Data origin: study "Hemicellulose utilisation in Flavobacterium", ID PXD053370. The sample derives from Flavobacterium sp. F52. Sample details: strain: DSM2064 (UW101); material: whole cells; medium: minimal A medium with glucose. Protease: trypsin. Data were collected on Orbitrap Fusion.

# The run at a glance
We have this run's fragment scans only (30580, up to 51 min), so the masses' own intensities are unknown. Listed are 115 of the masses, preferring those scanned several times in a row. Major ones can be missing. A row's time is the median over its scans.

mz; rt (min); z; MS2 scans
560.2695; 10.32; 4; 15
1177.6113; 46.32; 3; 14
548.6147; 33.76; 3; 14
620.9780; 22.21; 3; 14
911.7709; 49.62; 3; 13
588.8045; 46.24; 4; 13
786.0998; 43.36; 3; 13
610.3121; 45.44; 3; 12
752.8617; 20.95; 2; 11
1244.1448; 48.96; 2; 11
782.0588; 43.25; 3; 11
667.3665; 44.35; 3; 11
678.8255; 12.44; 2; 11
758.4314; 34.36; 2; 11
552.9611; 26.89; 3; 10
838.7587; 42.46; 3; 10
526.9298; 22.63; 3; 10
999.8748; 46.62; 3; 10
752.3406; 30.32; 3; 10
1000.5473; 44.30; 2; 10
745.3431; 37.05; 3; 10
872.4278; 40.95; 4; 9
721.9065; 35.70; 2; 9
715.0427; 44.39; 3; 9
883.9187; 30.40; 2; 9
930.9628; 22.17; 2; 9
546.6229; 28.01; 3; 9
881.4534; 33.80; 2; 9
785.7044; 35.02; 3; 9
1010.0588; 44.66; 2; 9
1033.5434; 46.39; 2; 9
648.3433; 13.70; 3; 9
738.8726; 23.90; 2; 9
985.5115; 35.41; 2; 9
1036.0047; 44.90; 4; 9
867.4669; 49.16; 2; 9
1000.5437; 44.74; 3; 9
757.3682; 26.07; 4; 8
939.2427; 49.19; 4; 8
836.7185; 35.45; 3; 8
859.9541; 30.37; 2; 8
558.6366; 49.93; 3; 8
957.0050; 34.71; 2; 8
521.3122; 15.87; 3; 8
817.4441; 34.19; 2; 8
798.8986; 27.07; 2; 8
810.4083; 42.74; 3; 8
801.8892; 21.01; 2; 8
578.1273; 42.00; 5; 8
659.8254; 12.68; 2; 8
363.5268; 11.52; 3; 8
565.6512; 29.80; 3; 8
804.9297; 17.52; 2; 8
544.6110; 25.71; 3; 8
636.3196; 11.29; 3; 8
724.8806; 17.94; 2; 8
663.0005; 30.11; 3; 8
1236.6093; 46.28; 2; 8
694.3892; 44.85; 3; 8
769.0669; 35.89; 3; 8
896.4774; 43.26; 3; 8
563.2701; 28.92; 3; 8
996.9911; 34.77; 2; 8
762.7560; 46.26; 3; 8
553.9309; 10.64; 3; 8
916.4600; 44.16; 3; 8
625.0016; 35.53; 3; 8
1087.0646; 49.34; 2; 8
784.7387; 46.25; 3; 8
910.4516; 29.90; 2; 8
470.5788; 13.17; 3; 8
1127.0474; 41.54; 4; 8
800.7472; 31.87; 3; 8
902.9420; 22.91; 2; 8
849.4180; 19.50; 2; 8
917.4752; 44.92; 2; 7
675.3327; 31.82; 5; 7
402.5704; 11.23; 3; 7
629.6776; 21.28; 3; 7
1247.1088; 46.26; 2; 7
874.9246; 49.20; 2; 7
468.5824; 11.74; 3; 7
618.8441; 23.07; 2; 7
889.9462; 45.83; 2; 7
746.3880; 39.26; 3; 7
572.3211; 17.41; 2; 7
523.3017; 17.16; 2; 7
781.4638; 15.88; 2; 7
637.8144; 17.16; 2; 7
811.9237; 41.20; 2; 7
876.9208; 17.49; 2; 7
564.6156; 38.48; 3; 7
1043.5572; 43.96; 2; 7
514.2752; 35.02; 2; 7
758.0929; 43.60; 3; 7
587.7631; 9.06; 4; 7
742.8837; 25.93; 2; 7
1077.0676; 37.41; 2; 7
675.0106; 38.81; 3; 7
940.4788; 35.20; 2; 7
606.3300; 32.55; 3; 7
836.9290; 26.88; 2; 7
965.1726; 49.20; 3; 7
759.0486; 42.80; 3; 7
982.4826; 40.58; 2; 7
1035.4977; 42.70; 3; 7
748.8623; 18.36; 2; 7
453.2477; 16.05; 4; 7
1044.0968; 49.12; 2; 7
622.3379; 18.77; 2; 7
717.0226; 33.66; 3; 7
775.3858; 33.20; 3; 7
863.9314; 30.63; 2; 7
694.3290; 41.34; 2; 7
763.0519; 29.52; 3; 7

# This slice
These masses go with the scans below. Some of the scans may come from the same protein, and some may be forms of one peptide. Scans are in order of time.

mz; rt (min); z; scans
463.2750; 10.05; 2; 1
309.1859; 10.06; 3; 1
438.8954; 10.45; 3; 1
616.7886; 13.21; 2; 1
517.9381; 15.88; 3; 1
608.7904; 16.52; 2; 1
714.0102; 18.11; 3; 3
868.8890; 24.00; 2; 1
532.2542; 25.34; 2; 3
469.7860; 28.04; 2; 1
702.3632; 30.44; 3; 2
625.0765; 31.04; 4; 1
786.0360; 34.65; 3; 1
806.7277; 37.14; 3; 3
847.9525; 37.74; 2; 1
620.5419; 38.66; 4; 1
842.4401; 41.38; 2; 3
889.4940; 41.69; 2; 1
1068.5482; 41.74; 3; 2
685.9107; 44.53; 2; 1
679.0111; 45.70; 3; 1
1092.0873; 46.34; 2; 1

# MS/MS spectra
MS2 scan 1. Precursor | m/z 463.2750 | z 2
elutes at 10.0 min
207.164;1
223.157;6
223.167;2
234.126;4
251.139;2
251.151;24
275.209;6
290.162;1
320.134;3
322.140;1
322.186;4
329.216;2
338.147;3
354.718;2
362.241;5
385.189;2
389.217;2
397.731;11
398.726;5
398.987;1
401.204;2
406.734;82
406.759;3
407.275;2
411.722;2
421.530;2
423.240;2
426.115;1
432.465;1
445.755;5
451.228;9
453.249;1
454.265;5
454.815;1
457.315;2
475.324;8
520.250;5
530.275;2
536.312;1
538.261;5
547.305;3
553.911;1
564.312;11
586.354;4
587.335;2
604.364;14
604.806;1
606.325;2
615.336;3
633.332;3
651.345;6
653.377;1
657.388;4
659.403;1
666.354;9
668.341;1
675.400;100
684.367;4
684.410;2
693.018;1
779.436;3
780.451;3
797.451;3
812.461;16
Match: IHAELSKK, confident, 99%
Peak assignments:
207.164;1 [?]
223.157;6 [a2]
223.167;2 [?]
234.126;4 [?]
251.139;2 [?]
251.151;24 [b2]
275.209;6 [y2]
290.162;1 [?]
320.134;3 [int HAE-H2O]
322.140;1 [?]
322.186;4 [b3]
329.216;2 [int LSK]
338.147;3 [int HAE]
354.718;2 [?]
362.241;5 [y3]
385.189;2 [?]
389.217;2 [?]
397.731;11 [y7-H2O++]
398.726;5 [?]
398.987;1 [?]
401.204;2 [int AELS]
406.734;82 [y7++]
406.759;3 [?]
407.275;2 [?]
411.722;2 [?]
421.530;2 [?]
423.240;2 [?]
426.115;1 [?]
432.465;1 [?]
445.755;5 [?]
451.228;9 [b4]
453.249;1 [?]
454.265;5 [parent-H2O++]
454.815;1 [?]
457.315;2 [y4-H2O]
475.324;8 [y4]
520.250;5 [?]
530.275;2 [?]
536.312;1 [?]
538.261;5 [?]
547.305;3 [?]
553.911;1 [?]
564.312;11 [b5]
586.354;4 [y5-H2O]
587.335;2 [y5-NH3]
604.364;14 [y5]
604.806;1 [?]
606.325;2 [?]
615.336;3 [?]
633.332;3 [b6-H2O]
651.345;6 [b6]
653.377;1 [?]
657.388;4 [y6-H2O]
659.403;1 [?]
666.354;9 [?]
668.341;1 [?]
675.400;100 [y6]
684.367;4 [?]
684.410;2 [?]
693.018;1 [?]
779.436;3 [b7]
780.451;3 [?]
797.451;3 [?]
812.461;16 [y7]

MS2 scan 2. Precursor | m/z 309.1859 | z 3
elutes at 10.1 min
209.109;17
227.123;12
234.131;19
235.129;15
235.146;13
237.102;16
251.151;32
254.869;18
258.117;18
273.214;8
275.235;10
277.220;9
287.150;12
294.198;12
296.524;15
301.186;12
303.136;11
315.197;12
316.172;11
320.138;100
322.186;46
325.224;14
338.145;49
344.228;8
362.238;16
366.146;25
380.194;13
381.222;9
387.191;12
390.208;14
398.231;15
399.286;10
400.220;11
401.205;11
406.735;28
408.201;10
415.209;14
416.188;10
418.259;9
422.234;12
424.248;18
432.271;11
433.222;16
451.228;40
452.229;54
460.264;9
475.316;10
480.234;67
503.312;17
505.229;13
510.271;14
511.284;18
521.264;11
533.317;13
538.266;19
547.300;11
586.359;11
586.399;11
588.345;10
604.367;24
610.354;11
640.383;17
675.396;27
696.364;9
The same neutral mass as scan 1, at another charge and at about the same time. Shared peaks include that scan's b2, b3, b4, y3, y4, y5, y6 and y7++.
Match: IHAELSKK, confident, 98%
Peak assignments:
209.109;17 [?]
227.123;12 [?]
234.131;19 [?]
235.129;15 [?]
235.146;13 [?]
237.102;16 [?]
251.151;32 [b2]
254.869;18 [?]
258.117;18 [?]
273.214;8 [?]
275.235;10 [?]
277.220;9 [?]
287.150;12 [?]
294.198;12 [a3]
296.524;15 [?]
301.186;12 [?]
303.136;11 [?]
315.197;12 [?]
316.172;11 [?]
320.138;100 [?]
322.186;46 [b3]
325.224;14 [?]
338.145;49 [int HAE]
344.228;8 [y3-H2O]
362.238;16 [y3]
366.146;25 [?]
380.194;13 [?]
381.222;9 [b7-H2O++]
387.191;12 [?]
390.208;14 [?]
398.231;15 [?]
399.286;10 [?]
400.220;11 [?]
401.205;11 [?]
406.735;28 [y7++]
408.201;10 [?]
415.209;14 [?]
416.188;10 [?]
418.259;9 [?]
422.234;12 [?]
424.248;18 [?]
432.271;11 [?]
433.222;16 [b4-H2O]
451.228;40 [b4]
452.229;54 [?]
460.264;9 [?]
475.316;10 [y4]
480.234;67 [?]
503.312;17 [?]
505.229;13 [?]
510.271;14 [?]
511.284;18 [?]
521.264;11 [?]
533.317;13 [?]
538.266;19 [?]
547.300;11 [?]
586.359;11 [y5-H2O]
586.399;11 [?]
588.345;10 [?]
604.367;24 [y5]
610.354;11 [?]
640.383;17 [?]
675.396;27 [y6]
696.364;9 [?]

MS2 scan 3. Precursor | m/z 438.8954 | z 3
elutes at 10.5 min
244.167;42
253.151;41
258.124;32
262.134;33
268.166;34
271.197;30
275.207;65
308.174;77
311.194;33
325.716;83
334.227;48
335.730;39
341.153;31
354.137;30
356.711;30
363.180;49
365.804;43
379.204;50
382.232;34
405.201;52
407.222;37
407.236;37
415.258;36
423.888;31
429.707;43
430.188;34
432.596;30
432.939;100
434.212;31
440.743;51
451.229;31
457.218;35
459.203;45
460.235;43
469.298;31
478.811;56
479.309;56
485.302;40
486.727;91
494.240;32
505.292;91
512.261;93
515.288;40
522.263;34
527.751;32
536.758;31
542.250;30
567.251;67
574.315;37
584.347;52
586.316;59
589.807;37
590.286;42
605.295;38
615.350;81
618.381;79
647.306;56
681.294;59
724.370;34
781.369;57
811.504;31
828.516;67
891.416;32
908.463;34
Match: YKNVSHENVPK, fairly confident, 90%
Peak assignments:
244.167;42 [y2]
253.151;41 [?]
258.124;32 [?]
262.134;33 [?]
268.166;34 [?]
271.197;30 [?]
275.207;65 [?]
308.174;77 [?]
311.194;33 [?]
325.716;83 [?]
334.227;48 [?]
335.730;39 [?]
341.153;31 [?]
354.137;30 [?]
356.711;30 [?]
363.180;49 [?]
365.804;43 [?]
379.204;50 [?]
382.232;34 [?]
405.201;52 [?]
407.222;37 [?]
407.236;37 [?]
415.258;36 [?]
423.888;31 [?]
429.707;43 [b7++]
430.188;34 [?]
432.596;30 [?]
432.939;100 [?]
434.212;31 [?]
440.743;51 [?]
451.229;31 [?]
457.218;35 [?]
459.203;45 [?]
460.235;43 [?]
469.298;31 [?]
478.811;56 [?]
479.309;56 [?]
485.302;40 [?]
486.727;91 [b8++]
494.240;32 [?]
505.292;91 [?]
512.261;93 [y9++]
515.288;40 [?]
522.263;34 [?]
527.751;32 [b9-NH3++]
536.758;31 [?]
542.250;30 [?]
567.251;67 [?]
574.315;37 [?]
584.347;52 [?]
586.316;59 [y5]
589.807;37 [?]
590.286;42 [?]
605.295;38 [?]
615.350;81 [?]
618.381;79 [?]
647.306;56 [?]
681.294;59 [?]
724.370;34 [?]
781.369;57 [?]
811.504;31 [?]
828.516;67 [?]
891.416;32 [?]
908.463;34 [?]

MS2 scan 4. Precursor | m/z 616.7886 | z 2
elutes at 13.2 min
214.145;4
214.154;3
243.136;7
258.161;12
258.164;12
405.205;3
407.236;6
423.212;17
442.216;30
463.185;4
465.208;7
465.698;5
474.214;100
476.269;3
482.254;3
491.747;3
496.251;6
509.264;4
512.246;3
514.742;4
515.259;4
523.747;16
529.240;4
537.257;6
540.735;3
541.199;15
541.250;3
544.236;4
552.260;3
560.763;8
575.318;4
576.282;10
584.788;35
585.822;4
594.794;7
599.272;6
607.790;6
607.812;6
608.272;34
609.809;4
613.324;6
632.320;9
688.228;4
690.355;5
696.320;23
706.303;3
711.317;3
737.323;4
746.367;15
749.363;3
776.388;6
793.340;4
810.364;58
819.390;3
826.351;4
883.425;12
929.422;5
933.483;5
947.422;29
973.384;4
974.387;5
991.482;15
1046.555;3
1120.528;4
Match: WVHNSSDM(ox)IK, confident, 99%
Peak assignments:
214.145;4 [?]
214.154;3 [?]
243.136;7 [?]
258.161;12 [a2]
258.164;12 [?]
405.205;3 [b3-H2O]
407.236;6 [y3]
423.212;17 [b3]
442.216;30 [y8-CH4SO++]
463.185;4 [int SDM(ox)I]
465.208;7 [y8-H2O++]
465.698;5 [y8-NH3++]
474.214;100 [y8++]
476.269;3 [?]
482.254;3 [?]
491.747;3 [y9-CH4SO++]
496.251;6 [?]
509.264;4 [a4]
512.246;3 [?]
514.742;4 [y9-H2O++]
515.259;4 [?]
523.747;16 [y9++]
529.240;4 [?]
537.257;6 [b4]
540.735;3 [?]
541.199;15 [?]
541.250;3 [?]
544.236;4 [?]
552.260;3 [?]
560.763;8 [?]
575.318;4 [?]
576.282;10 [?]
584.788;35 [parent-CH4SO++]
585.822;4 [?]
594.794;7 [?]
599.272;6 [?]
607.790;6 [parent-H2O++]
607.812;6 [?]
608.272;34 [parent-NH3++]
609.809;4 [?]
613.324;6 [?]
632.320;9 [y6-CH4SO]
688.228;4 [?]
690.355;5 [?]
696.320;23 [y6]
706.303;3 [?]
711.317;3 [b6]
737.323;4 [?]
746.367;15 [y7-CH4SO]
749.363;3 [?]
776.388;6 [?]
793.340;4 [y7-NH3]
810.364;58 [y7]
819.390;3 [?]
826.351;4 [b7]
883.425;12 [y8-CH4SO]
929.422;5 [y8-H2O]
933.483;5 [?]
947.422;29 [y8]
973.384;4 [b8]
974.387;5 [b8 M+1]
991.482;15 [?]
1046.555;3 [?]
1120.528;4 [?]

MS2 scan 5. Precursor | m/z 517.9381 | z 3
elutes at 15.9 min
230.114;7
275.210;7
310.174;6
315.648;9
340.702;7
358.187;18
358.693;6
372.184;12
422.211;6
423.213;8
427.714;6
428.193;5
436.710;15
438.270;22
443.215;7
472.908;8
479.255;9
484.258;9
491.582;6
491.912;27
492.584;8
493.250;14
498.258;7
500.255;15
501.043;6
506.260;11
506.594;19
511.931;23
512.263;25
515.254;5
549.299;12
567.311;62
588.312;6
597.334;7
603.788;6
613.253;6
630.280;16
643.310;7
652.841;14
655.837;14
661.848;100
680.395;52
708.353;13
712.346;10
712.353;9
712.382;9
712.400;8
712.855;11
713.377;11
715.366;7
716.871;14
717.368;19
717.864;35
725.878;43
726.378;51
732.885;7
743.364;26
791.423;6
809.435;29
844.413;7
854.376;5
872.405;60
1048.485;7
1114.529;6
Match: TQERDLEIEYKK, confident, 99%
Peak assignments:
230.114;7 [b2]
275.210;7 [y2]
310.174;6 [?]
315.648;9 [b5++]
340.702;7 [y5++]
358.187;18 [?]
358.693;6 [?]
372.184;12 [b6++]
422.211;6 [?]
423.213;8 [?]
427.714;6 [?]
428.193;5 [b7-NH3++]
436.710;15 [b7++]
438.270;22 [y3]
443.215;7 [?]
472.908;8 [?]
479.255;9 [?]
484.258;9 [y11+++]
491.582;6 [?]
491.912;27 [?]
492.584;8 [?]
493.250;14 [b8++]
498.258;7 [?]
500.255;15 [?]
501.043;6 [?]
506.260;11 [?]
506.594;19 [?]
511.931;23 [parent-H2O+++]
512.263;25 [parent-NH3+++]
515.254;5 [b4]
549.299;12 [y4-H2O]
567.311;62 [y4]
588.312;6 [?]
597.334;7 [y9++]
603.788;6 [?]
613.253;6 [b5-NH3]
630.280;16 [b5]
643.310;7 [?]
652.841;14 [y10-H2O++]
655.837;14 [?]
661.848;100 [y10++]
680.395;52 [y5]
708.353;13 [?]
712.346;10 [?]
712.353;9 [?]
712.382;9 [?]
712.400;8 [?]
712.855;11 [?]
713.377;11 [?]
715.366;7 [a6]
716.871;14 [y11-H2O++]
717.368;19 [y11-NH3++]
717.864;35 [?]
725.878;43 [y11++]
726.378;51 [y11++ M+1]
732.885;7 [?]
743.364;26 [b6]
791.423;6 [y6-H2O]
809.435;29 [y6]
844.413;7 [a7]
854.376;5 [?]
872.405;60 [b7]
1048.485;7 [?]
1114.529;6 [b9]

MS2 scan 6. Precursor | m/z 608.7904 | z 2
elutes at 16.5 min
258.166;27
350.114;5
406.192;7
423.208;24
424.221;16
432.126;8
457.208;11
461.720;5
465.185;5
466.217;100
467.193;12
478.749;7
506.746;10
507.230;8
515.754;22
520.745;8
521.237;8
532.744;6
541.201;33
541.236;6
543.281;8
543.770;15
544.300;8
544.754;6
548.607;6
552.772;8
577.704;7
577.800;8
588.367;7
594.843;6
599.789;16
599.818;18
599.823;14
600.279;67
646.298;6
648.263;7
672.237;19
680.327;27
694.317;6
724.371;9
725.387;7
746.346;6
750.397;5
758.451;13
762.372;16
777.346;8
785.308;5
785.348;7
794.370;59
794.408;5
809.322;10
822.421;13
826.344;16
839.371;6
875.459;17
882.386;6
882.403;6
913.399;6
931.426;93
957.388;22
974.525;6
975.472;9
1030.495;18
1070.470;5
Compared with scan 4, the neutral mass is about 16.00 Da lighter. The peaks in common include that scan's b3 and b7. Moved by the same mass, divided by the ion's charge: that scan's b8 to 957.388, y6 to 680.327, y7 to 794.370, y8 to 931.426, y8++ to 466.217.
Match: WVHNSSDMIK, confident, 99%
Peak assignments:
258.166;27 [?]
350.114;5 [?]
406.192;7 [?]
423.208;24 [b3]
424.221;16 [?]
432.126;8 [?]
457.208;11 [y8-H2O++]
461.720;5 [?]
465.185;5 [?]
466.217;100 [y8++]
467.193;12 [?]
478.749;7 [?]
506.746;10 [y9-H2O++]
507.230;8 [?]
515.754;22 [y9++]
520.745;8 [?]
521.237;8 [?]
532.744;6 [?]
541.201;33 [?]
541.236;6 [?]
543.281;8 [?]
543.770;15 [?]
544.300;8 [?]
544.754;6 [?]
548.607;6 [?]
552.772;8 [?]
577.704;7 [?]
577.800;8 [?]
588.367;7 [?]
594.843;6 [?]
599.789;16 [parent-H2O++]
599.818;18 [?]
599.823;14 [?]
600.279;67 [parent-NH3++]
646.298;6 [?]
648.263;7 [?]
672.237;19 [?]
680.327;27 [y6]
694.317;6 [?]
724.371;9 [?]
725.387;7 [?]
746.346;6 [?]
750.397;5 [?]
758.451;13 [?]
762.372;16 [?]
777.346;8 [y7-NH3]
785.308;5 [?]
785.348;7 [?]
794.370;59 [y7]
794.408;5 [?]
809.322;10 [b7-NH3]
822.421;13 [?]
826.344;16 [b7]
839.371;6 [?]
875.459;17 [?]
882.386;6 [?]
882.403;6 [?]
913.399;6 [?]
931.426;93 [y8]
957.388;22 [b8]
974.525;6 [?]
975.472;9 [?]
1030.495;18 [y9]
1070.470;5 [b9]

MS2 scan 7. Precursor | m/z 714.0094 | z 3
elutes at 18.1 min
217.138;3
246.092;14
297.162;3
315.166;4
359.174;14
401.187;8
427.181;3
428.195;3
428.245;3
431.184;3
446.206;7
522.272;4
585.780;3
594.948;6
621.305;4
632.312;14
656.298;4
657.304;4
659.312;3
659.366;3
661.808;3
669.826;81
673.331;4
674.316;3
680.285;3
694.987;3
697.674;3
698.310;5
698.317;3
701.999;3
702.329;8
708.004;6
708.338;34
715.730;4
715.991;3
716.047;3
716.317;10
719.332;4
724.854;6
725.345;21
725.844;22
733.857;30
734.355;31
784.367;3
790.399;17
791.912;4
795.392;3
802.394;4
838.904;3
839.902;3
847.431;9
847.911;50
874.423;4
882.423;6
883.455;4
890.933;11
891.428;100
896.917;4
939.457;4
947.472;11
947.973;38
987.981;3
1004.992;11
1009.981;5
Match: no reliable match

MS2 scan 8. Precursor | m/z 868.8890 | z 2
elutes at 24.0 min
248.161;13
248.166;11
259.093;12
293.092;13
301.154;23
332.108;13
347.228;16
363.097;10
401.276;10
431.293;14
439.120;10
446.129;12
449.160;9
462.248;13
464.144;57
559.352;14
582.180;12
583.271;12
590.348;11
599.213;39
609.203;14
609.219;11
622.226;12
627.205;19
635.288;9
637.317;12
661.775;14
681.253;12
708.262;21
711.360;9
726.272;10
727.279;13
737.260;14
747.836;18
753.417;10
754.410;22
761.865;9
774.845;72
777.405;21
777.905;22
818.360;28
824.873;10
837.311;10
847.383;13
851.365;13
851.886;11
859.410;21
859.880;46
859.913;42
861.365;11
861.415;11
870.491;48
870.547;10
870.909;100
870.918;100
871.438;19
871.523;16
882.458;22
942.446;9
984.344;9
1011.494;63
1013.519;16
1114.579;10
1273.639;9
Match: TSC(cam)DYVEEYKDVTK, confident, 99%
Peak assignments:
248.161;13 [y2]
248.166;11 [?]
259.093;12 [?]
293.092;13 [?]
301.154;23 [?]
332.108;13 [?]
347.228;16 [y3]
363.097;10 [int SC(cam)D]
401.276;10 [?]
431.293;14 [?]
439.120;10 [?]
446.129;12 [b4-H2O]
449.160;9 [?]
462.248;13 [y4]
464.144;57 [b4]
559.352;14 [?]
582.180;12 [?]
583.271;12 [?]
590.348;11 [y5]
599.213;39 [a5]
609.203;14 [b5-H2O]
609.219;11 [?]
622.226;12 [?]
627.205;19 [b5]
635.288;9 [?]
637.317;12 [y10++]
661.775;14 [?]
681.253;12 [?]
708.262;21 [b6-H2O]
711.360;9 [?]
726.272;10 [b6]
727.279;13 [?]
737.260;14 [?]
747.836;18 [?]
753.417;10 [y6]
754.410;22 [?]
761.865;9 [?]
774.845;72 [y12++]
777.405;21 [?]
777.905;22 [?]
818.360;28 [y13++]
824.873;10 [?]
837.311;10 [b7-H2O]
847.383;13 [?]
851.365;13 [?]
851.886;11 [?]
859.410;21 [?]
859.880;46 [parent-H2O++]
859.913;42 [?]
861.365;11 [?]
861.415;11 [?]
870.491;48 [?]
870.547;10 [?]
870.909;100 [?]
870.918;100 [?]
871.438;19 [?]
871.523;16 [?]
882.458;22 [y7]
942.446;9 [?]
984.344;9 [b8]
1011.494;63 [y8]
1013.519;16 [?]
1114.579;10 [?]
1273.639;9 [y10]

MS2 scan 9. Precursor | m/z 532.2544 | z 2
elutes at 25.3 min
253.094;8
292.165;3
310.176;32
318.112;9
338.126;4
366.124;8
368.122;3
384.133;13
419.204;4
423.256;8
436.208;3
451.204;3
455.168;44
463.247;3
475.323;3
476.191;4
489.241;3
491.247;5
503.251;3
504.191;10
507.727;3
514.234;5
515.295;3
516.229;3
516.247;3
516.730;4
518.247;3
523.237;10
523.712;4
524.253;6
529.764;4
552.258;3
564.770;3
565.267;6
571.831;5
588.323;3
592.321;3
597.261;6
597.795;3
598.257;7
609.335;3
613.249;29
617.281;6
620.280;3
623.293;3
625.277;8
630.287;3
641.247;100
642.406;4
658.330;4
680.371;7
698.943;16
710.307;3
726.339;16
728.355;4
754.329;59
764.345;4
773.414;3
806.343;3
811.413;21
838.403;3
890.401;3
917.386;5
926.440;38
Match: HDMAWIYK, confident, 99%
Peak assignments:
253.094;8 [b2]
292.165;3 [y2-H2O]
310.176;32 [y2]
318.112;9 [int DMA]
338.126;4 [?]
366.124;8 [b3-H2O]
368.122;3 [?]
384.133;13 [b3]
419.204;4 [?]
423.256;8 [y3]
436.208;3 [?]
451.204;3 [?]
455.168;44 [b4]
463.247;3 [?]
475.323;3 [?]
476.191;4 [?]
489.241;3 [?]
491.247;5 [?]
503.251;3 [?]
504.191;10 [int DMAW]
507.727;3 [?]
514.234;5 [?]
515.295;3 [?]
516.229;3 [?]
516.247;3 [?]
516.730;4 [?]
518.247;3 [?]
523.237;10 [?]
523.712;4 [?]
524.253;6 [?]
529.764;4 [?]
552.258;3 [?]
564.770;3 [?]
565.267;6 [?]
571.831;5 [?]
588.323;3 [?]
592.321;3 [y4-NH3]
597.261;6 [?]
597.795;3 [?]
598.257;7 [?]
609.335;3 [y4]
613.249;29 [a5]
617.281;6 [?]
620.280;3 [?]
623.293;3 [?]
625.277;8 [?]
630.287;3 [?]
641.247;100 [b5]
642.406;4 [?]
658.330;4 [?]
680.371;7 [y5]
698.943;16 [?]
710.307;3 [?]
726.339;16 [a6]
728.355;4 [?]
754.329;59 [b6]
764.345;4 [?]
773.414;3 [?]
806.343;3 [?]
811.413;21 [y6]
838.403;3 [?]
890.401;3 [?]
917.386;5 [b7]
926.440;38 [y7]

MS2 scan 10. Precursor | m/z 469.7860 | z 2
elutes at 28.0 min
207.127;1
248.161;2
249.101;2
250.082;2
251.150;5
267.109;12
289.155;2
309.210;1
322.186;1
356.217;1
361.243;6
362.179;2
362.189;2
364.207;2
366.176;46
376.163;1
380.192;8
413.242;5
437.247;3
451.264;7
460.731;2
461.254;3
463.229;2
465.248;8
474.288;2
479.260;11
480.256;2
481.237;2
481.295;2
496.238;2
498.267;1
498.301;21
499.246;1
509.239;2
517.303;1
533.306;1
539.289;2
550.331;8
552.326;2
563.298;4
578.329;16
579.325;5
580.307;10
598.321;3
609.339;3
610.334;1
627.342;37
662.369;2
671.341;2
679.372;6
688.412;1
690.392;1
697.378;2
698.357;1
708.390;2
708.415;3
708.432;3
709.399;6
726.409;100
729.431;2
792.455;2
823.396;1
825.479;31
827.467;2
Match: LVVEHITK, confident, 99%
Peak assignments:
207.127;1 [?]
248.161;2 [y2]
249.101;2 [?]
250.082;2 [?]
251.150;5 [int HI]
267.109;12 [int EH]
289.155;2 [?]
309.210;1 [?]
322.186;1 [?]
356.217;1 [?]
361.243;6 [y3]
362.179;2 [int EHI-H2O]
362.189;2 [?]
364.207;2 [?]
366.176;46 [int VEH]
376.163;1 [?]
380.192;8 [int EHI]
413.242;5 [y7++]
437.247;3 [?]
451.264;7 [?]
460.731;2 [?]
461.254;3 [?]
463.229;2 [?]
465.248;8 [?]
474.288;2 [?]
479.260;11 [int VEHI]
480.256;2 [?]
481.237;2 [int EHIT]
481.295;2 [?]
496.238;2 [?]
498.267;1 [?]
498.301;21 [y4]
499.246;1 [?]
509.239;2 [?]
517.303;1 [?]
533.306;1 [?]
539.289;2 [?]
550.331;8 [a5]
552.326;2 [?]
563.298;4 [?]
578.329;16 [b5]
579.325;5 [?]
580.307;10 [?]
598.321;3 [?]
609.339;3 [?]
610.334;1 [?]
627.342;37 [y5]
662.369;2 [?]
671.341;2 [?]
679.372;6 [?]
688.412;1 [?]
690.392;1 [?]
697.378;2 [?]
698.357;1 [?]
708.390;2 [?]
708.415;3 [?]
708.432;3 [?]
709.399;6 [?]
726.409;100 [y6]
729.431;2 [?]
792.455;2 [b7]
823.396;1 [?]
825.479;31 [y7]
827.467;2 [?]

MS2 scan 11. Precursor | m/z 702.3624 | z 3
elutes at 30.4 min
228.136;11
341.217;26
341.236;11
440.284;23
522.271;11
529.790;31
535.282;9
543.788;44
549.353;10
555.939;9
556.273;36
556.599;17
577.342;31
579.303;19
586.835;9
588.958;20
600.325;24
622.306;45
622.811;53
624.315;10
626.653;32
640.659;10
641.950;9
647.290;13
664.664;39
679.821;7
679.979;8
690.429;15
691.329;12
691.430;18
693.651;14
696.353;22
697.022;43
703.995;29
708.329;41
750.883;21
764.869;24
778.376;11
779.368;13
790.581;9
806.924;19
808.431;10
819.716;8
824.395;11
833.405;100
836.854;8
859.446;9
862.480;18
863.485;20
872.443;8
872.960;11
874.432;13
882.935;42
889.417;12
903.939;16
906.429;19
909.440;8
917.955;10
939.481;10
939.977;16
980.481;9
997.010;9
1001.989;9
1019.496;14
Match: INIVHIGDSHIQGDLMTNK, confident, 99%
Peak assignments:
228.136;11 [b2]
341.217;26 [b3]
341.236;11 [?]
440.284;23 [b4]
522.271;11 [?]
529.790;31 [?]
535.282;9 [b10-NH3++]
543.788;44 [b10++]
549.353;10 [?]
555.939;9 [?]
556.273;36 [?]
556.599;17 [?]
577.342;31 [b5]
579.303;19 [?]
586.835;9 [?]
588.958;20 [y16+++]
600.325;24 [b11++]
622.306;45 [y11++]
622.811;53 [y11++ M+1]
624.315;10 [?]
626.653;32 [y17+++]
640.659;10 [?]
641.950;9 [?]
647.290;13 [?]
664.664;39 [y18+++]
679.821;7 [y12++]
679.979;8 [?]
690.429;15 [b6]
691.329;12 [?]
691.430;18 [?]
693.651;14 [?]
696.353;22 [parent-H2O+++]
697.022;43 [?]
703.995;29 [?]
708.329;41 [y13++]
750.883;21 [?]
764.869;24 [y14++]
778.376;11 [y7]
779.368;13 [?]
790.581;9 [?]
806.924;19 [b15++]
808.431;10 [?]
819.716;8 [?]
824.395;11 [y15-H2O++]
833.405;100 [y15++]
836.854;8 [?]
859.446;9 [?]
862.480;18 [b8]
863.485;20 [?]
872.443;8 [b16++]
872.960;11 [?]
874.432;13 [y16-NH3++]
882.935;42 [y16++]
889.417;12 [y8-NH3]
903.939;16 [?]
906.429;19 [y8]
909.440;8 [?]
917.955;10 [?]
939.481;10 [y17++]
939.977;16 [y17++ M+1]
980.481;9 [?]
997.010;9 [?]
1001.989;9 [?]
1019.496;14 [?]

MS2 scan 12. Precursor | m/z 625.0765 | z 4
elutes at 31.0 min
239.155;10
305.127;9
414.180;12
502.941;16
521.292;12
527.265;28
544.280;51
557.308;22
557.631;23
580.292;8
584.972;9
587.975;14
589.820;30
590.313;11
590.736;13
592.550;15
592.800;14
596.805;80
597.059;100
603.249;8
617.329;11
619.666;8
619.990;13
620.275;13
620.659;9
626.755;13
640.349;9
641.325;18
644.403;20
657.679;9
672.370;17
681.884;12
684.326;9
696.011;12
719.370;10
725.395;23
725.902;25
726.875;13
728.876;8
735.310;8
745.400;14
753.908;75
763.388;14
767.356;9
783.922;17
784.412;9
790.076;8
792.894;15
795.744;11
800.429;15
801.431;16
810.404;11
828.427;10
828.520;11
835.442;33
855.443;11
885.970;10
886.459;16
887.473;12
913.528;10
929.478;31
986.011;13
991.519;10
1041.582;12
Match: IPMGQLSTYGSIAHQIQKPNASR, confident, 99%
Peak assignments:
239.155;10 [?]
305.127;9 [?]
414.180;12 [int PMGQ]
502.941;16 [y14+++]
521.292;12 [y9++]
527.265;28 [b5]
544.280;51 [y5]
557.308;22 [y15+++]
557.631;23 [?]
580.292;8 [?]
584.972;9 [?]
587.975;14 [?]
589.820;30 [y10++]
590.313;11 [?]
590.736;13 [?]
592.550;15 [?]
592.800;14 [?]
596.805;80 [y22++++]
597.059;100 [y22++++ M+1]
603.249;8 [?]
617.329;11 [?]
619.666;8 [?]
619.990;13 [y17+++]
620.275;13 [?]
620.659;9 [?]
626.755;13 [?]
640.349;9 [b6]
641.325;18 [?]
644.403;20 [?]
657.679;9 [y18+++]
672.370;17 [y6]
681.884;12 [y12++]
684.326;9 [?]
696.011;12 [?]
719.370;10 [y20+++]
725.395;23 [y13++]
725.902;25 [y13++ M+1]
726.875;13 [?]
728.876;8 [b14++]
735.310;8 [?]
745.400;14 [y14-NH3++]
753.908;75 [y14++]
763.388;14 [?]
767.356;9 [?]
783.922;17 [?]
784.412;9 [?]
790.076;8 [?]
792.894;15 [b15++]
795.744;11 [?]
800.429;15 [y7]
801.431;16 [?]
810.404;11 [b8-H2O]
828.427;10 [b8]
828.520;11 [?]
835.442;33 [y15++]
855.443;11 [?]
885.970;10 [y16++]
886.459;16 [?]
887.473;12 [?]
913.528;10 [y8]
929.478;31 [y17++]
986.011;13 [y18++]
991.519;10 [?]
1041.582;12 [y9]

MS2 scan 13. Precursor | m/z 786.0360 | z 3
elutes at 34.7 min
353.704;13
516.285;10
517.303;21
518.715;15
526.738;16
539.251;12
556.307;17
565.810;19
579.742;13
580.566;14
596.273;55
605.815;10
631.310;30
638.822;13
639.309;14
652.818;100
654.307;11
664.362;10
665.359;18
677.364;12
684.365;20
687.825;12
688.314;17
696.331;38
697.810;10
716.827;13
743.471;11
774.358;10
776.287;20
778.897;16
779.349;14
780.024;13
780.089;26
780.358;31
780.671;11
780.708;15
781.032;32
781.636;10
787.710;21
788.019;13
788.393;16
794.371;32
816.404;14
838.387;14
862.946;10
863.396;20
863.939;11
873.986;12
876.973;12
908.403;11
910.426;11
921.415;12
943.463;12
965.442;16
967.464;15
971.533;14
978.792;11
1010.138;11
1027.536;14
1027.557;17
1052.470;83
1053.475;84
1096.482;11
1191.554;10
Match: KEQVAQMFDNISGNYDNLNR, confident, 99%
Peak assignments:
353.704;13 [?]
516.285;10 [y4]
517.303;21 [?]
518.715;15 [?]
526.738;16 [y9++]
539.251;12 [b9++]
556.307;17 [b5]
565.810;19 [?]
579.742;13 [?]
580.566;14 [?]
596.273;55 [b10++]
605.815;10 [?]
631.310;30 [y5]
638.822;13 [?]
639.309;14 [?]
652.818;100 [b11++]
654.307;11 [?]
664.362;10 [?]
665.359;18 [?]
677.364;12 [?]
684.365;20 [b6]
687.825;12 [b12-NH3++]
688.314;17 [?]
696.331;38 [b12++]
697.810;10 [y12++]
716.827;13 [?]
743.471;11 [?]
774.358;10 [?]
776.287;20 [?]
778.897;16 [?]
779.349;14 [?]
780.024;13 [parent-H2O+++]
780.089;26 [?]
780.358;31 [parent-NH3+++]
780.671;11 [?]
780.708;15 [?]
781.032;32 [?]
781.636;10 [?]
787.710;21 [?]
788.019;13 [?]
788.393;16 [?]
794.371;32 [y6]
816.404;14 [?]
838.387;14 [?]
862.946;10 [?]
863.396;20 [b15++]
863.939;11 [?]
873.986;12 [?]
876.973;12 [?]
908.403;11 [y7]
910.426;11 [?]
921.415;12 [?]
943.463;12 [?]
965.442;16 [y8]
967.464;15 [?]
971.533;14 [?]
978.792;11 [?]
1010.138;11 [?]
1027.536;14 [?]
1027.557;17 [?]
1052.470;83 [y9]
1053.475;84 [y9 M+1]
1096.482;11 [?]
1191.554;10 [b10]

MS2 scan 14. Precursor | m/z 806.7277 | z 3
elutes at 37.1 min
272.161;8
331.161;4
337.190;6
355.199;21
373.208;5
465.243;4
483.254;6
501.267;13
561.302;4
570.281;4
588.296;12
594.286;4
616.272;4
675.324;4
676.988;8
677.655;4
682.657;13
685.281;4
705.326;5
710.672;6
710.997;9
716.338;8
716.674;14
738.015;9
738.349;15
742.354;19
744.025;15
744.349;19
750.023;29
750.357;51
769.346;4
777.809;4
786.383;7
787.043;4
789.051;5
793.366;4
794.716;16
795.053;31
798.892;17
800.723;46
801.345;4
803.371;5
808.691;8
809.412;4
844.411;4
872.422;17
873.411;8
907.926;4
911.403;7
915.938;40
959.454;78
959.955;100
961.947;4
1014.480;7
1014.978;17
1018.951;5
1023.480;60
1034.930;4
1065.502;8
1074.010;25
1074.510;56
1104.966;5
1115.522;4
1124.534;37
Match: GITTQSSFLSDLETEKDQYQK, fairly confident, 90%
Peak assignments:
272.161;8 [b3]
331.161;4 [int TTQ]
337.190;6 [?]
355.199;21 [b4-H2O]
373.208;5 [b4]
465.243;4 [?]
483.254;6 [b5-H2O]
501.267;13 [b5]
561.302;4 [?]
570.281;4 [b6-H2O]
588.296;12 [b6]
594.286;4 [?]
616.272;4 [?]
675.324;4 [b7]
676.988;8 [?]
677.655;4 [?]
682.657;13 [?]
685.281;4 [?]
705.326;5 [?]
710.672;6 [?]
710.997;9 [?]
716.338;8 [y18+++]
716.674;14 [y18+++ M+1]
738.015;9 [?]
738.349;15 [?]
742.354;19 [y12++]
744.025;15 [?]
744.349;19 [?]
750.023;29 [y19+++]
750.357;51 [y19+++ M+1]
769.346;4 [?]
777.809;4 [?]
786.383;7 [?]
787.043;4 [?]
789.051;5 [?]
793.366;4 [?]
794.716;16 [?]
795.053;31 [?]
798.892;17 [y13++]
800.723;46 [parent-H2O+++]
801.345;4 [?]
803.371;5 [?]
808.691;8 [?]
809.412;4 [y6]
844.411;4 [?]
872.422;17 [y14++]
873.411;8 [?]
907.926;4 [?]
911.403;7 [?]
915.938;40 [y15++]
959.454;78 [y16++]
959.955;100 [y16++ M+1]
961.947;4 [?]
1014.480;7 [y17-H2O++]
1014.978;17 [y17-NH3++]
1018.951;5 [?]
1023.480;60 [y17++]
1034.930;4 [?]
1065.502;8 [y18-NH3++]
1074.010;25 [y18++]
1074.510;56 [y18++ M+1]
1104.966;5 [?]
1115.522;4 [y19-H2O++]
1124.534;37 [y19++]

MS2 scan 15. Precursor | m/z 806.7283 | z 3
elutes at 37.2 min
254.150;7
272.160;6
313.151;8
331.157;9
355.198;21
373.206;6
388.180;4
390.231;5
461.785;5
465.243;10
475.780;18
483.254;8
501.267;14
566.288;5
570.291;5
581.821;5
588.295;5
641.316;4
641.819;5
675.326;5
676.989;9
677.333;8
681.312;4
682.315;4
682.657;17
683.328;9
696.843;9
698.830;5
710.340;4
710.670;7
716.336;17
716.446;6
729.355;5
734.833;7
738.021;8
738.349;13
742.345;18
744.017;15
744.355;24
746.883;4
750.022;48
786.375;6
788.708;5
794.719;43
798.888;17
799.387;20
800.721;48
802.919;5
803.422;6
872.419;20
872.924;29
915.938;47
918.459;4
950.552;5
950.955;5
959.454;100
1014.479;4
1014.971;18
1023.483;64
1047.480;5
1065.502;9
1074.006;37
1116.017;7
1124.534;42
Same precursor as scan 14 and at about the same time. Recurring here: scan 14's y14++, y15++, y16++, y17++, y18++, y18+++, y19++ and y19+++.
Match: GITTQSSFLSDLETEKDQYQK, confident, 99%
Peak assignments:
254.150;7 [b3-H2O]
272.160;6 [b3]
313.151;8 [int TTQ-H2O]
331.157;9 [int TTQ]
355.198;21 [b4-H2O]
373.206;6 [b4]
388.180;4 [?]
390.231;5 [?]
461.785;5 [?]
465.243;10 [?]
475.780;18 [?]
483.254;8 [b5-H2O]
501.267;14 [b5]
566.288;5 [y4]
570.291;5 [b6-H2O]
581.821;5 [?]
588.295;5 [b6]
641.316;4 [y10++]
641.819;5 [y10++ M+1]
675.326;5 [b7]
676.989;9 [?]
677.333;8 [?]
681.312;4 [y5]
682.315;4 [?]
682.657;17 [?]
683.328;9 [?]
696.843;9 [?]
698.830;5 [y11++]
710.340;4 [?]
710.670;7 [?]
716.336;17 [y18+++]
716.446;6 [?]
729.355;5 [?]
734.833;7 [?]
738.021;8 [?]
738.349;13 [?]
742.345;18 [y12++]
744.017;15 [?]
744.355;24 [?]
746.883;4 [?]
750.022;48 [y19+++]
786.375;6 [?]
788.708;5 [?]
794.719;43 [?]
798.888;17 [y13++]
799.387;20 [y13++ M+1]
800.721;48 [parent-H2O+++]
802.919;5 [?]
803.422;6 [?]
872.419;20 [y14++]
872.924;29 [y14++ M+1]
915.938;47 [y15++]
918.459;4 [b9-NH3]
950.552;5 [?]
950.955;5 [?]
959.454;100 [y16++]
1014.479;4 [y17-H2O++]
1014.971;18 [y17-NH3++]
1023.483;64 [y17++]
1047.480;5 [?]
1065.502;9 [y18-NH3++]
1074.006;37 [y18++]
1116.017;7 [y19-NH3++]
1124.534;42 [y19++]

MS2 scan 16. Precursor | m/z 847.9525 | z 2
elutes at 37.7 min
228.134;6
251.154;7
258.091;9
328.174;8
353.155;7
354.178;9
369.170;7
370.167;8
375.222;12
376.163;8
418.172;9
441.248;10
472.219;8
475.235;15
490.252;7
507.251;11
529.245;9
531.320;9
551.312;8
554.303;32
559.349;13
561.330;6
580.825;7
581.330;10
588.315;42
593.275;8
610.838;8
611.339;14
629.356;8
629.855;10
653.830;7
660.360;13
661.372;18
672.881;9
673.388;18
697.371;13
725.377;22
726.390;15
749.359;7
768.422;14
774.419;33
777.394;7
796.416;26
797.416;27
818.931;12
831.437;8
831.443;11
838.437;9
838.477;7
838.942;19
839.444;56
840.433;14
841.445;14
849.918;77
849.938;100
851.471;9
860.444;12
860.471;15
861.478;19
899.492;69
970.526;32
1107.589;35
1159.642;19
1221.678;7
Match: FPMVLHAPENIGLTR, confident, 99%
Peak assignments:
228.134;6 [int NI]
251.154;7 [?]
258.091;9 [?]
328.174;8 [?]
353.155;7 [?]
354.178;9 [?]
369.170;7 [?]
370.167;8 [?]
375.222;12 [?]
376.163;8 [b3]
418.172;9 [?]
441.248;10 [y8-H2O++]
472.219;8 [?]
475.235;15 [b4]
490.252;7 [?]
507.251;11 [?]
529.245;9 [?]
531.320;9 [?]
551.312;8 [?]
554.303;32 [y10++]
559.349;13 [y5]
561.330;6 [?]
580.825;7 [?]
581.330;10 [?]
588.315;42 [b5]
593.275;8 [?]
610.838;8 [y11++]
611.339;14 [?]
629.356;8 [?]
629.855;10 [?]
653.830;7 [b12++]
660.360;13 [y12++]
661.372;18 [?]
672.881;9 [?]
673.388;18 [y6]
697.371;13 [?]
725.377;22 [b6]
726.390;15 [?]
749.359;7 [?]
768.422;14 [a7]
774.419;33 [y14++]
777.394;7 [?]
796.416;26 [b7]
797.416;27 [b7 M+1]
818.931;12 [?]
831.437;8 [?]
831.443;11 [?]
838.437;9 [?]
838.477;7 [?]
838.942;19 [parent-H2O++]
839.444;56 [parent-NH3++]
840.433;14 [?]
841.445;14 [?]
849.918;77 [?]
849.938;100 [?]
851.471;9 [?]
860.444;12 [?]
860.471;15 [?]
861.478;19 [?]
899.492;69 [y8]
970.526;32 [y9]
1107.589;35 [y10]
1159.642;19 [?]
1221.678;7 [?]

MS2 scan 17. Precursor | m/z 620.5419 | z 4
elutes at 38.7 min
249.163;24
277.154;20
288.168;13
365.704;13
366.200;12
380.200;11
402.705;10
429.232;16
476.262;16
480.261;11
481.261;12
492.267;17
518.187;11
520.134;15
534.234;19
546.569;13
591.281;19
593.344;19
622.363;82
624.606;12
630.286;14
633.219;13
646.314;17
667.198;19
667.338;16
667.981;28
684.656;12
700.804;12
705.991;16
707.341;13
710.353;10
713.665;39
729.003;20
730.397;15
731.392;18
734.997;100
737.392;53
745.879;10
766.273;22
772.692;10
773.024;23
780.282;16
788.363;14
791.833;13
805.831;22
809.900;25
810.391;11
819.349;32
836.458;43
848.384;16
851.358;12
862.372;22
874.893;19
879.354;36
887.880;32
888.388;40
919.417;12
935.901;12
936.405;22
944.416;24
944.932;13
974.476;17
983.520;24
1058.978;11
Match: YLSDILHTHM(ox)DYDEHLFWK, fairly confident, 90%
Peak assignments:
249.163;24 [a2]
277.154;20 [b2]
288.168;13 [?]
365.704;13 [y5++]
366.200;12 [?]
380.200;11 [?]
402.705;10 [?]
429.232;16 [int LSDI]
476.262;16 [?]
480.261;11 [y3]
481.261;12 [?]
492.267;17 [?]
518.187;11 [?]
520.134;15 [?]
534.234;19 [?]
546.569;13 [y12+++]
591.281;19 [?]
593.344;19 [y4]
622.363;82 [?]
624.606;12 [?]
630.286;14 [?]
633.219;13 [?]
646.314;17 [?]
667.198;19 [?]
667.338;16 [?]
667.981;28 [?]
684.656;12 [?]
700.804;12 [?]
705.991;16 [y16+++]
707.341;13 [?]
710.353;10 [?]
713.665;39 [?]
729.003;20 [?]
730.397;15 [y5]
731.392;18 [?]
734.997;100 [y17+++]
737.392;53 [?]
745.879;10 [?]
766.273;22 [?]
772.692;10 [y18+++]
773.024;23 [y18+++ M+1]
780.282;16 [?]
788.363;14 [?]
791.833;13 [?]
805.831;22 [?]
809.900;25 [?]
810.391;11 [?]
819.349;32 [y12++]
836.458;43 [?]
848.384;16 [?]
851.358;12 [?]
862.372;22 [?]
874.893;19 [?]
879.354;36 [y13-NH3++]
887.880;32 [y13++]
888.388;40 [y13++ M+1]
919.417;12 [?]
935.901;12 [y14-NH3++]
936.405;22 [y14-NH3++ M+1]
944.416;24 [y14++]
944.932;13 [?]
974.476;17 [y7]
983.520;24 [?]
1058.978;11 [?]
Likely co-fragmented peptide: INC(cam)EDFVFVDPQHLK, charge 3, m/z 620.97; its peaks: y5 622.363, y6 737.392, y7 836.458, y8 983.520

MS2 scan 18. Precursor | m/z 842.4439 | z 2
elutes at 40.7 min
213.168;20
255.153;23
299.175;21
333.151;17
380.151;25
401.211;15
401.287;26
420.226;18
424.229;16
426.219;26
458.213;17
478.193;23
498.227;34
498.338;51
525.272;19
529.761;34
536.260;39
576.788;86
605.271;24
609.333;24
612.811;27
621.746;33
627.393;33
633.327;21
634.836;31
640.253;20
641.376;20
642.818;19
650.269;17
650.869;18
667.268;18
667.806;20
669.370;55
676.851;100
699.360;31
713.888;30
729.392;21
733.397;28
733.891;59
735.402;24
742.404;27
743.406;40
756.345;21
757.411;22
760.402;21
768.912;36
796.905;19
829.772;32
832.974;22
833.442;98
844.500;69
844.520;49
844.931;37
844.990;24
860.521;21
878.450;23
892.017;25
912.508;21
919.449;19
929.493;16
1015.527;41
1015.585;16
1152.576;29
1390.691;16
Match: FALSLHSWDEPLIR, confident, 99%
Peak assignments:
213.168;20 [?]
255.153;23 [?]
299.175;21 [?]
333.151;17 [?]
380.151;25 [?]
401.211;15 [b4-H2O]
401.287;26 [y3]
420.226;18 [?]
424.229;16 [?]
426.219;26 [?]
458.213;17 [?]
478.193;23 [?]
498.227;34 [?]
498.338;51 [y4]
525.272;19 [?]
529.761;34 [?]
536.260;39 [?]
576.788;86 [y9++]
605.271;24 [?]
609.333;24 [?]
612.811;27 [?]
621.746;33 [?]
627.393;33 [y5]
633.327;21 [y10++]
634.836;31 [?]
640.253;20 [?]
641.376;20 [a6]
642.818;19 [?]
650.269;17 [?]
650.869;18 [?]
667.268;18 [?]
667.806;20 [?]
669.370;55 [b6]
676.851;100 [y11++]
699.360;31 [?]
713.888;30 [?]
729.392;21 [?]
733.397;28 [y12++]
733.891;59 [?]
735.402;24 [?]
742.404;27 [y6]
743.406;40 [?]
756.345;21 [?]
757.411;22 [?]
760.402;21 [y13-NH3++]
768.912;36 [y13++]
796.905;19 [?]
829.772;32 [?]
832.974;22 [?]
833.442;98 [parent-H2O++]
844.500;69 [?]
844.520;49 [?]
844.931;37 [?]
844.990;24 [?]
860.521;21 [?]
878.450;23 [?]
892.017;25 [?]
912.508;21 [?]
919.449;19 [?]
929.493;16 [?]
1015.527;41 [y8]
1015.585;16 [?]
1152.576;29 [y9]
1390.691;16 [?]

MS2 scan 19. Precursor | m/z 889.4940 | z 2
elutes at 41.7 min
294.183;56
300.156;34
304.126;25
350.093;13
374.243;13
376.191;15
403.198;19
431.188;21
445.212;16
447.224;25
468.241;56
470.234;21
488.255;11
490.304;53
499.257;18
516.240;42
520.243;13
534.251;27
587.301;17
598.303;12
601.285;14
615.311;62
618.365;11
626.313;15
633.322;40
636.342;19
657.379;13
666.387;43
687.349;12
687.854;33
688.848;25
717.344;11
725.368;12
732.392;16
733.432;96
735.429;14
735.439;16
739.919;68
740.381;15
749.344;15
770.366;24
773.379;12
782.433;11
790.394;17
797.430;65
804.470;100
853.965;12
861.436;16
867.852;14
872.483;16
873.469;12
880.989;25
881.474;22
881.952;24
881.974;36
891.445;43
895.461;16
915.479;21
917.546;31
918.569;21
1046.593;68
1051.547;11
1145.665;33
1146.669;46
Match: ALDFSVVELASRPVFK, confident, 99%
Peak assignments:
294.183;56 [y2]
300.156;34 [b3]
304.126;25 [?]
350.093;13 [?]
374.243;13 [?]
376.191;15 [?]
403.198;19 [?]
431.188;21 [?]
445.212;16 [?]
447.224;25 [b4]
468.241;56 [?]
470.234;21 [?]
488.255;11 [?]
490.304;53 [y4]
499.257;18 [?]
516.240;42 [b5-H2O]
520.243;13 [?]
534.251;27 [b5]
587.301;17 [?]
598.303;12 [?]
601.285;14 [?]
615.311;62 [b6-H2O]
618.365;11 [?]
626.313;15 [?]
633.322;40 [b6]
636.342;19 [b12-NH3++]
657.379;13 [y12-H2O++]
666.387;43 [y12++]
687.349;12 [?]
687.854;33 [?]
688.848;25 [?]
717.344;11 [?]
725.368;12 [?]
732.392;16 [b7]
733.432;96 [y6]
735.429;14 [?]
735.439;16 [?]
739.919;68 [y13++]
740.381;15 [?]
749.344;15 [?]
770.366;24 [?]
773.379;12 [?]
782.433;11 [?]
790.394;17 [?]
797.430;65 [y14++]
804.470;100 [y7]
853.965;12 [y15++]
861.436;16 [b8]
867.852;14 [?]
872.483;16 [?]
873.469;12 [?]
880.989;25 [parent-NH3++]
881.474;22 [?]
881.952;24 [?]
881.974;36 [?]
891.445;43 [?]
895.461;16 [?]
915.479;21 [?]
917.546;31 [y8]
918.569;21 [?]
1046.593;68 [y9]
1051.547;11 [?]
1145.665;33 [y10]
1146.669;46 [y10 M+1]

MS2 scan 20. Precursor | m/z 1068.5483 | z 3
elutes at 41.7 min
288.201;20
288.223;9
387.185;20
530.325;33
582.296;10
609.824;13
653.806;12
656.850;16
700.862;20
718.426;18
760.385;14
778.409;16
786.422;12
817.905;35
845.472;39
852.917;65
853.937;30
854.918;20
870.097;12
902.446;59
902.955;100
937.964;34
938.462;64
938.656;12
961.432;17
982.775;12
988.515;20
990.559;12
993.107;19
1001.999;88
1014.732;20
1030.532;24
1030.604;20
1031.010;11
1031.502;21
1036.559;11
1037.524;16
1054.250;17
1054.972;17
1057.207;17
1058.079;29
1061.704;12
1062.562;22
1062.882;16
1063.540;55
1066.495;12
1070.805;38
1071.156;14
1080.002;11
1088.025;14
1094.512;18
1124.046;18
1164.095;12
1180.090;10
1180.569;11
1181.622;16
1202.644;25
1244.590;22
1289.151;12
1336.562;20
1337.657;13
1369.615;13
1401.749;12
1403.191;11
Match: HTVFGHVVEGQDIVDAVAQGDALESVEIIR, fairly confident, 90%
Peak assignments:
288.201;20 [y2]
288.223;9 [?]
387.185;20 [?]
530.325;33 [y4]
582.296;10 [?]
609.824;13 [?]
653.806;12 [b12++]
656.850;16 [y12-NH3++]
700.862;20 [y13++]
718.426;18 [?]
760.385;14 [b7-H2O]
778.409;16 [b7]
786.422;12 [?]
817.905;35 [?]
845.472;39 [y7]
852.917;65 [b16++]
853.937;30 [?]
854.918;20 [?]
870.097;12 [?]
902.446;59 [b17++]
902.955;100 [b17++ M+1]
937.964;34 [b18++]
938.462;64 [b18++ M+1]
938.656;12 [?]
961.432;17 [?]
982.775;12 [?]
988.515;20 [b9-H2O]
990.559;12 [?]
993.107;19 [?]
1001.999;88 [b19++]
1014.732;20 [?]
1030.532;24 [b20++]
1030.604;20 [?]
1031.010;11 [?]
1031.502;21 [?]
1036.559;11 [?]
1037.524;16 [?]
1054.250;17 [?]
1054.972;17 [?]
1057.207;17 [?]
1058.079;29 [?]
1061.704;12 [?]
1062.562;22 [parent-H2O+++]
1062.882;16 [parent-NH3+++]
1063.540;55 [b10]
1066.495;12 [?]
1070.805;38 [?]
1071.156;14 [?]
1080.002;11 [?]
1088.025;14 [b21++]
1094.512;18 [?]
1124.046;18 [?]
1164.095;12 [y22++]
1180.090;10 [b23++]
1180.569;11 [?]
1181.622;16 [?]
1202.644;25 [?]
1244.590;22 [b24++]
1289.151;12 [?]
1336.562;20 [?]
1337.657;13 [b26++]
1369.615;13 [?]
1401.749;12 [?]
1403.191;11 [?]

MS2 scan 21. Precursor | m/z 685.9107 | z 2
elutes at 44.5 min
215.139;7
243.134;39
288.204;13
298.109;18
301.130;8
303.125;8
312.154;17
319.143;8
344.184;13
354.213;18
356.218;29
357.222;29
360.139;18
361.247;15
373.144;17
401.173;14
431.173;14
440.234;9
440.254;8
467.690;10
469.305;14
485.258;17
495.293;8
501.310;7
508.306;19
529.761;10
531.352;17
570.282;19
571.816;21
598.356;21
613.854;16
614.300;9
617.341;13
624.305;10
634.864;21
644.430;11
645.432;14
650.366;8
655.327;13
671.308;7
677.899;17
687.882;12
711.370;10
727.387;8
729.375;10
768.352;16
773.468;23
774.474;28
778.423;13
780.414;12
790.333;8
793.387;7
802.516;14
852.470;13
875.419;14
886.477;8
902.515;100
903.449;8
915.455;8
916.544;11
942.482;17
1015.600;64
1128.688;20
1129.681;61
Match: IEILEELGLTLK, confident, 99%
Peak assignments:
215.139;7 [a2]
243.134;39 [b2]
288.204;13 [?]
298.109;18 [?]
301.130;8 [?]
303.125;8 [?]
312.154;17 [?]
319.143;8 [?]
344.184;13 [?]
354.213;18 [?]
356.218;29 [b3]
357.222;29 [?]
360.139;18 [?]
361.247;15 [y3]
373.144;17 [?]
401.173;14 [?]
431.173;14 [?]
440.234;9 [?]
440.254;8 [?]
467.690;10 [?]
469.305;14 [b4]
485.258;17 [int EILE]
495.293;8 [?]
501.310;7 [?]
508.306;19 [y9++]
529.761;10 [?]
531.352;17 [y5]
570.282;19 [?]
571.816;21 [?]
598.356;21 [b5]
613.854;16 [?]
614.300;9 [?]
617.341;13 [?]
624.305;10 [?]
634.864;21 [?]
644.430;11 [y6]
645.432;14 [?]
650.366;8 [?]
655.327;13 [?]
671.308;7 [?]
677.899;17 [?]
687.882;12 [?]
711.370;10 [?]
727.387;8 [b6]
729.375;10 [?]
768.352;16 [?]
773.468;23 [y7]
774.474;28 [?]
778.423;13 [?]
780.414;12 [?]
790.333;8 [?]
793.387;7 [?]
802.516;14 [?]
852.470;13 [?]
875.419;14 [?]
886.477;8 [?]
902.515;100 [y8]
903.449;8 [?]
915.455;8 [?]
916.544;11 [?]
942.482;17 [?]
1015.600;64 [y9]
1128.688;20 [y10]
1129.681;61 [?]

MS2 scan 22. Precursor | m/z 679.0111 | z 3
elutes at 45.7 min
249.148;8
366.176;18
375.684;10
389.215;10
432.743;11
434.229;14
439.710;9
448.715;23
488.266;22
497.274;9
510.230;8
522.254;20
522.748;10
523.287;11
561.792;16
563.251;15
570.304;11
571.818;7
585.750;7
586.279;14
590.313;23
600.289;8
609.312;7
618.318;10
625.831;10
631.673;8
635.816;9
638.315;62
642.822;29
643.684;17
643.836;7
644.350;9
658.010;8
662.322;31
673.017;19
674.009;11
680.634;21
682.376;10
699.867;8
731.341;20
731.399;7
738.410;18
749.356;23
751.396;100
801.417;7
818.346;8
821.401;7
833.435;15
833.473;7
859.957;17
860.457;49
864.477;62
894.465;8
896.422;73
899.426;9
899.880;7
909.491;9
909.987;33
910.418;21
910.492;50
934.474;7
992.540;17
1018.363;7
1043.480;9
Match: RDQYVSFFQLLDQFTK, confident, 99%
Peak assignments:
249.148;8 [?]
366.176;18 [b6-H2O++]
375.684;10 [?]
389.215;10 [int FQL]
432.743;11 [y7++]
434.229;14 [?]
439.710;9 [b7-H2O++]
448.715;23 [b7++]
488.266;22 [y8-NH3++]
497.274;9 [?]
510.230;8 [int SFFQ]
522.254;20 [b8++]
522.748;10 [?]
523.287;11 [y4]
561.792;16 [y9-NH3++]
563.251;15 [b4]
570.304;11 [y9++]
571.818;7 [?]
585.750;7 [?]
586.279;14 [b9++]
590.313;23 [?]
600.289;8 [?]
609.312;7 [?]
618.318;10 [?]
625.831;10 [?]
631.673;8 [?]
635.816;9 [?]
638.315;62 [y5]
642.822;29 [b10++]
643.684;17 [?]
643.836;7 [y10++]
644.350;9 [?]
658.010;8 [?]
662.322;31 [b5]
673.017;19 [parent-H2O+++]
674.009;11 [?]
680.634;21 [?]
682.376;10 [?]
699.867;8 [?]
731.341;20 [b6-H2O]
731.399;7 [?]
738.410;18 [?]
749.356;23 [b6]
751.396;100 [y6]
801.417;7 [?]
818.346;8 [?]
821.401;7 [?]
833.435;15 [?]
833.473;7 [?]
859.957;17 [?]
860.457;49 [?]
864.477;62 [y7]
894.465;8 [?]
896.422;73 [b7]
899.426;9 [?]
899.880;7 [?]
909.491;9 [?]
909.987;33 [?]
910.418;21 [?]
910.492;50 [?]
934.474;7 [?]
992.540;17 [y8]
1018.363;7 [?]
1043.480;9 [b8]

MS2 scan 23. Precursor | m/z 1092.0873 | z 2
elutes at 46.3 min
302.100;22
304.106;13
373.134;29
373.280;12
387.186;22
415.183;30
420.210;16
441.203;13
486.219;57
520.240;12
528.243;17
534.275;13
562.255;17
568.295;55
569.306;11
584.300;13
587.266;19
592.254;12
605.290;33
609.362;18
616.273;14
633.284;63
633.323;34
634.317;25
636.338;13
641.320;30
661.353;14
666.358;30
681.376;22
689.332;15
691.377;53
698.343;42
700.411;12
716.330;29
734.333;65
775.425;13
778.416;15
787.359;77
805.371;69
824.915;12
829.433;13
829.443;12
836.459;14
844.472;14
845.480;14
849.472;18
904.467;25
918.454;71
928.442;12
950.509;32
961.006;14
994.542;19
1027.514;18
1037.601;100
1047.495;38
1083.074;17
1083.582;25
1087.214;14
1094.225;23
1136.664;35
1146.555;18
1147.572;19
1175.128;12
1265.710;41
Match: ADDIAFTAIEVPIQYYLLK, confident, 99%
Peak assignments:
302.100;22 [b3]
304.106;13 [?]
373.134;29 [?]
373.280;12 [y3]
387.186;22 [a4]
415.183;30 [b4]
420.210;16 [?]
441.203;13 [?]
486.219;57 [b5]
520.240;12 [?]
528.243;17 [?]
534.275;13 [?]
562.255;17 [?]
568.295;55 [?]
569.306;11 [?]
584.300;13 [?]
587.266;19 [?]
592.254;12 [?]
605.290;33 [a6]
609.362;18 [?]
616.273;14 [?]
633.284;63 [b6]
633.323;34 [?]
634.317;25 [?]
636.338;13 [?]
641.320;30 [?]
661.353;14 [?]
666.358;30 [?]
681.376;22 [?]
689.332;15 [?]
691.377;53 [?]
698.343;42 [?]
700.411;12 [?]
716.330;29 [b7-H2O]
734.333;65 [b7]
775.425;13 [?]
778.416;15 [int PIQYYL]
787.359;77 [b8-H2O]
805.371;69 [b8]
824.915;12 [?]
829.433;13 [?]
829.443;12 [?]
836.459;14 [?]
844.472;14 [?]
845.480;14 [?]
849.472;18 [y14++]
904.467;25 [?]
918.454;71 [b9]
928.442;12 [?]
950.509;32 [?]
961.006;14 [?]
994.542;19 [?]
1027.514;18 [?]
1037.601;100 [y8]
1047.495;38 [b10]
1083.074;17 [parent-H2O++]
1083.582;25 [parent-H2O++ M+1]
1087.214;14 [?]
1094.225;23 [?]
1136.664;35 [y9]
1146.555;18 [b11]
1147.572;19 [?]
1175.128;12 [?]
1265.710;41 [y10]

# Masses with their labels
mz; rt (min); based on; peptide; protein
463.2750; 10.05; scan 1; IHAELSKK; Cytochrome c (A0AAC9CYG3)
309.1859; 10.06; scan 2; IHAELSKK; Cytochrome c (A0AAC9CYG3)
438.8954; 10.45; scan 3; YKNVSHENVPK; -
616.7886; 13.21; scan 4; WVHNSSDM(ox)IK; Cytochrome c (A0AAC9CYG3)
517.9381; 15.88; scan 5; TQERDLEIEYKK; -
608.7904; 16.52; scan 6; WVHNSSDMIK; Cytochrome c (A0AAC9CYG3)
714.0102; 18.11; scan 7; unlabelled; -
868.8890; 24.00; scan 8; TSC(cam)DYVEEYKDVTK; -
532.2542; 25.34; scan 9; HDMAWIYK; Cytochrome c (A0AAC9CYG3)
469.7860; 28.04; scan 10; LVVEHITK; -
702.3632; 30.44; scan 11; INIVHIGDSHIQGDLMTNK; -
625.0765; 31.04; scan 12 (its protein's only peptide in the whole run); IPMGQLSTYGSIAHQIQKPNASR; AraC family transcriptional regulator, regulatory protein of adaptative response / methylated-DNA-[protein]-cysteine methyltransferase (A0ABY0L5G3) (rests on one peptide)
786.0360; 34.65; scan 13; KEQVAQMFDNISGNYDNLNR; -
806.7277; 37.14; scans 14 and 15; GITTQSSFLSDLETEKDQYQK; -
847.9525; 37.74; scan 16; FPMVLHAPENIGLTR; kup
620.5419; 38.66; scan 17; YLSDILHTHM(ox)DYDEHLFWK; -
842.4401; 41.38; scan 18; FALSLHSWDEPLIR; -
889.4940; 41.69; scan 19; ALDFSVVELASRPVFK; mfd
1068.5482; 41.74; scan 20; HTVFGHVVEGQDIVDAVAQGDALESVEIIR; -
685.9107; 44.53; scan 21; IEILEELGLTLK; Acyl-CoA thioester hydrolase (A0ABY0LGP4)
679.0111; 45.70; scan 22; RDQYVSFFQLLDQFTK; -
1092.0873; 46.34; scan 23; ADDIAFTAIEVPIQYYLLK; -

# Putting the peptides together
- Scans 1, 2, 4, 6 and 9: 3 peptides of Cytochrome c (BB050_00977, A0AAC9CYG3, Flavobacterium anhuiense). These scans cover residues 125-142 and 455-462 of its 483 residues.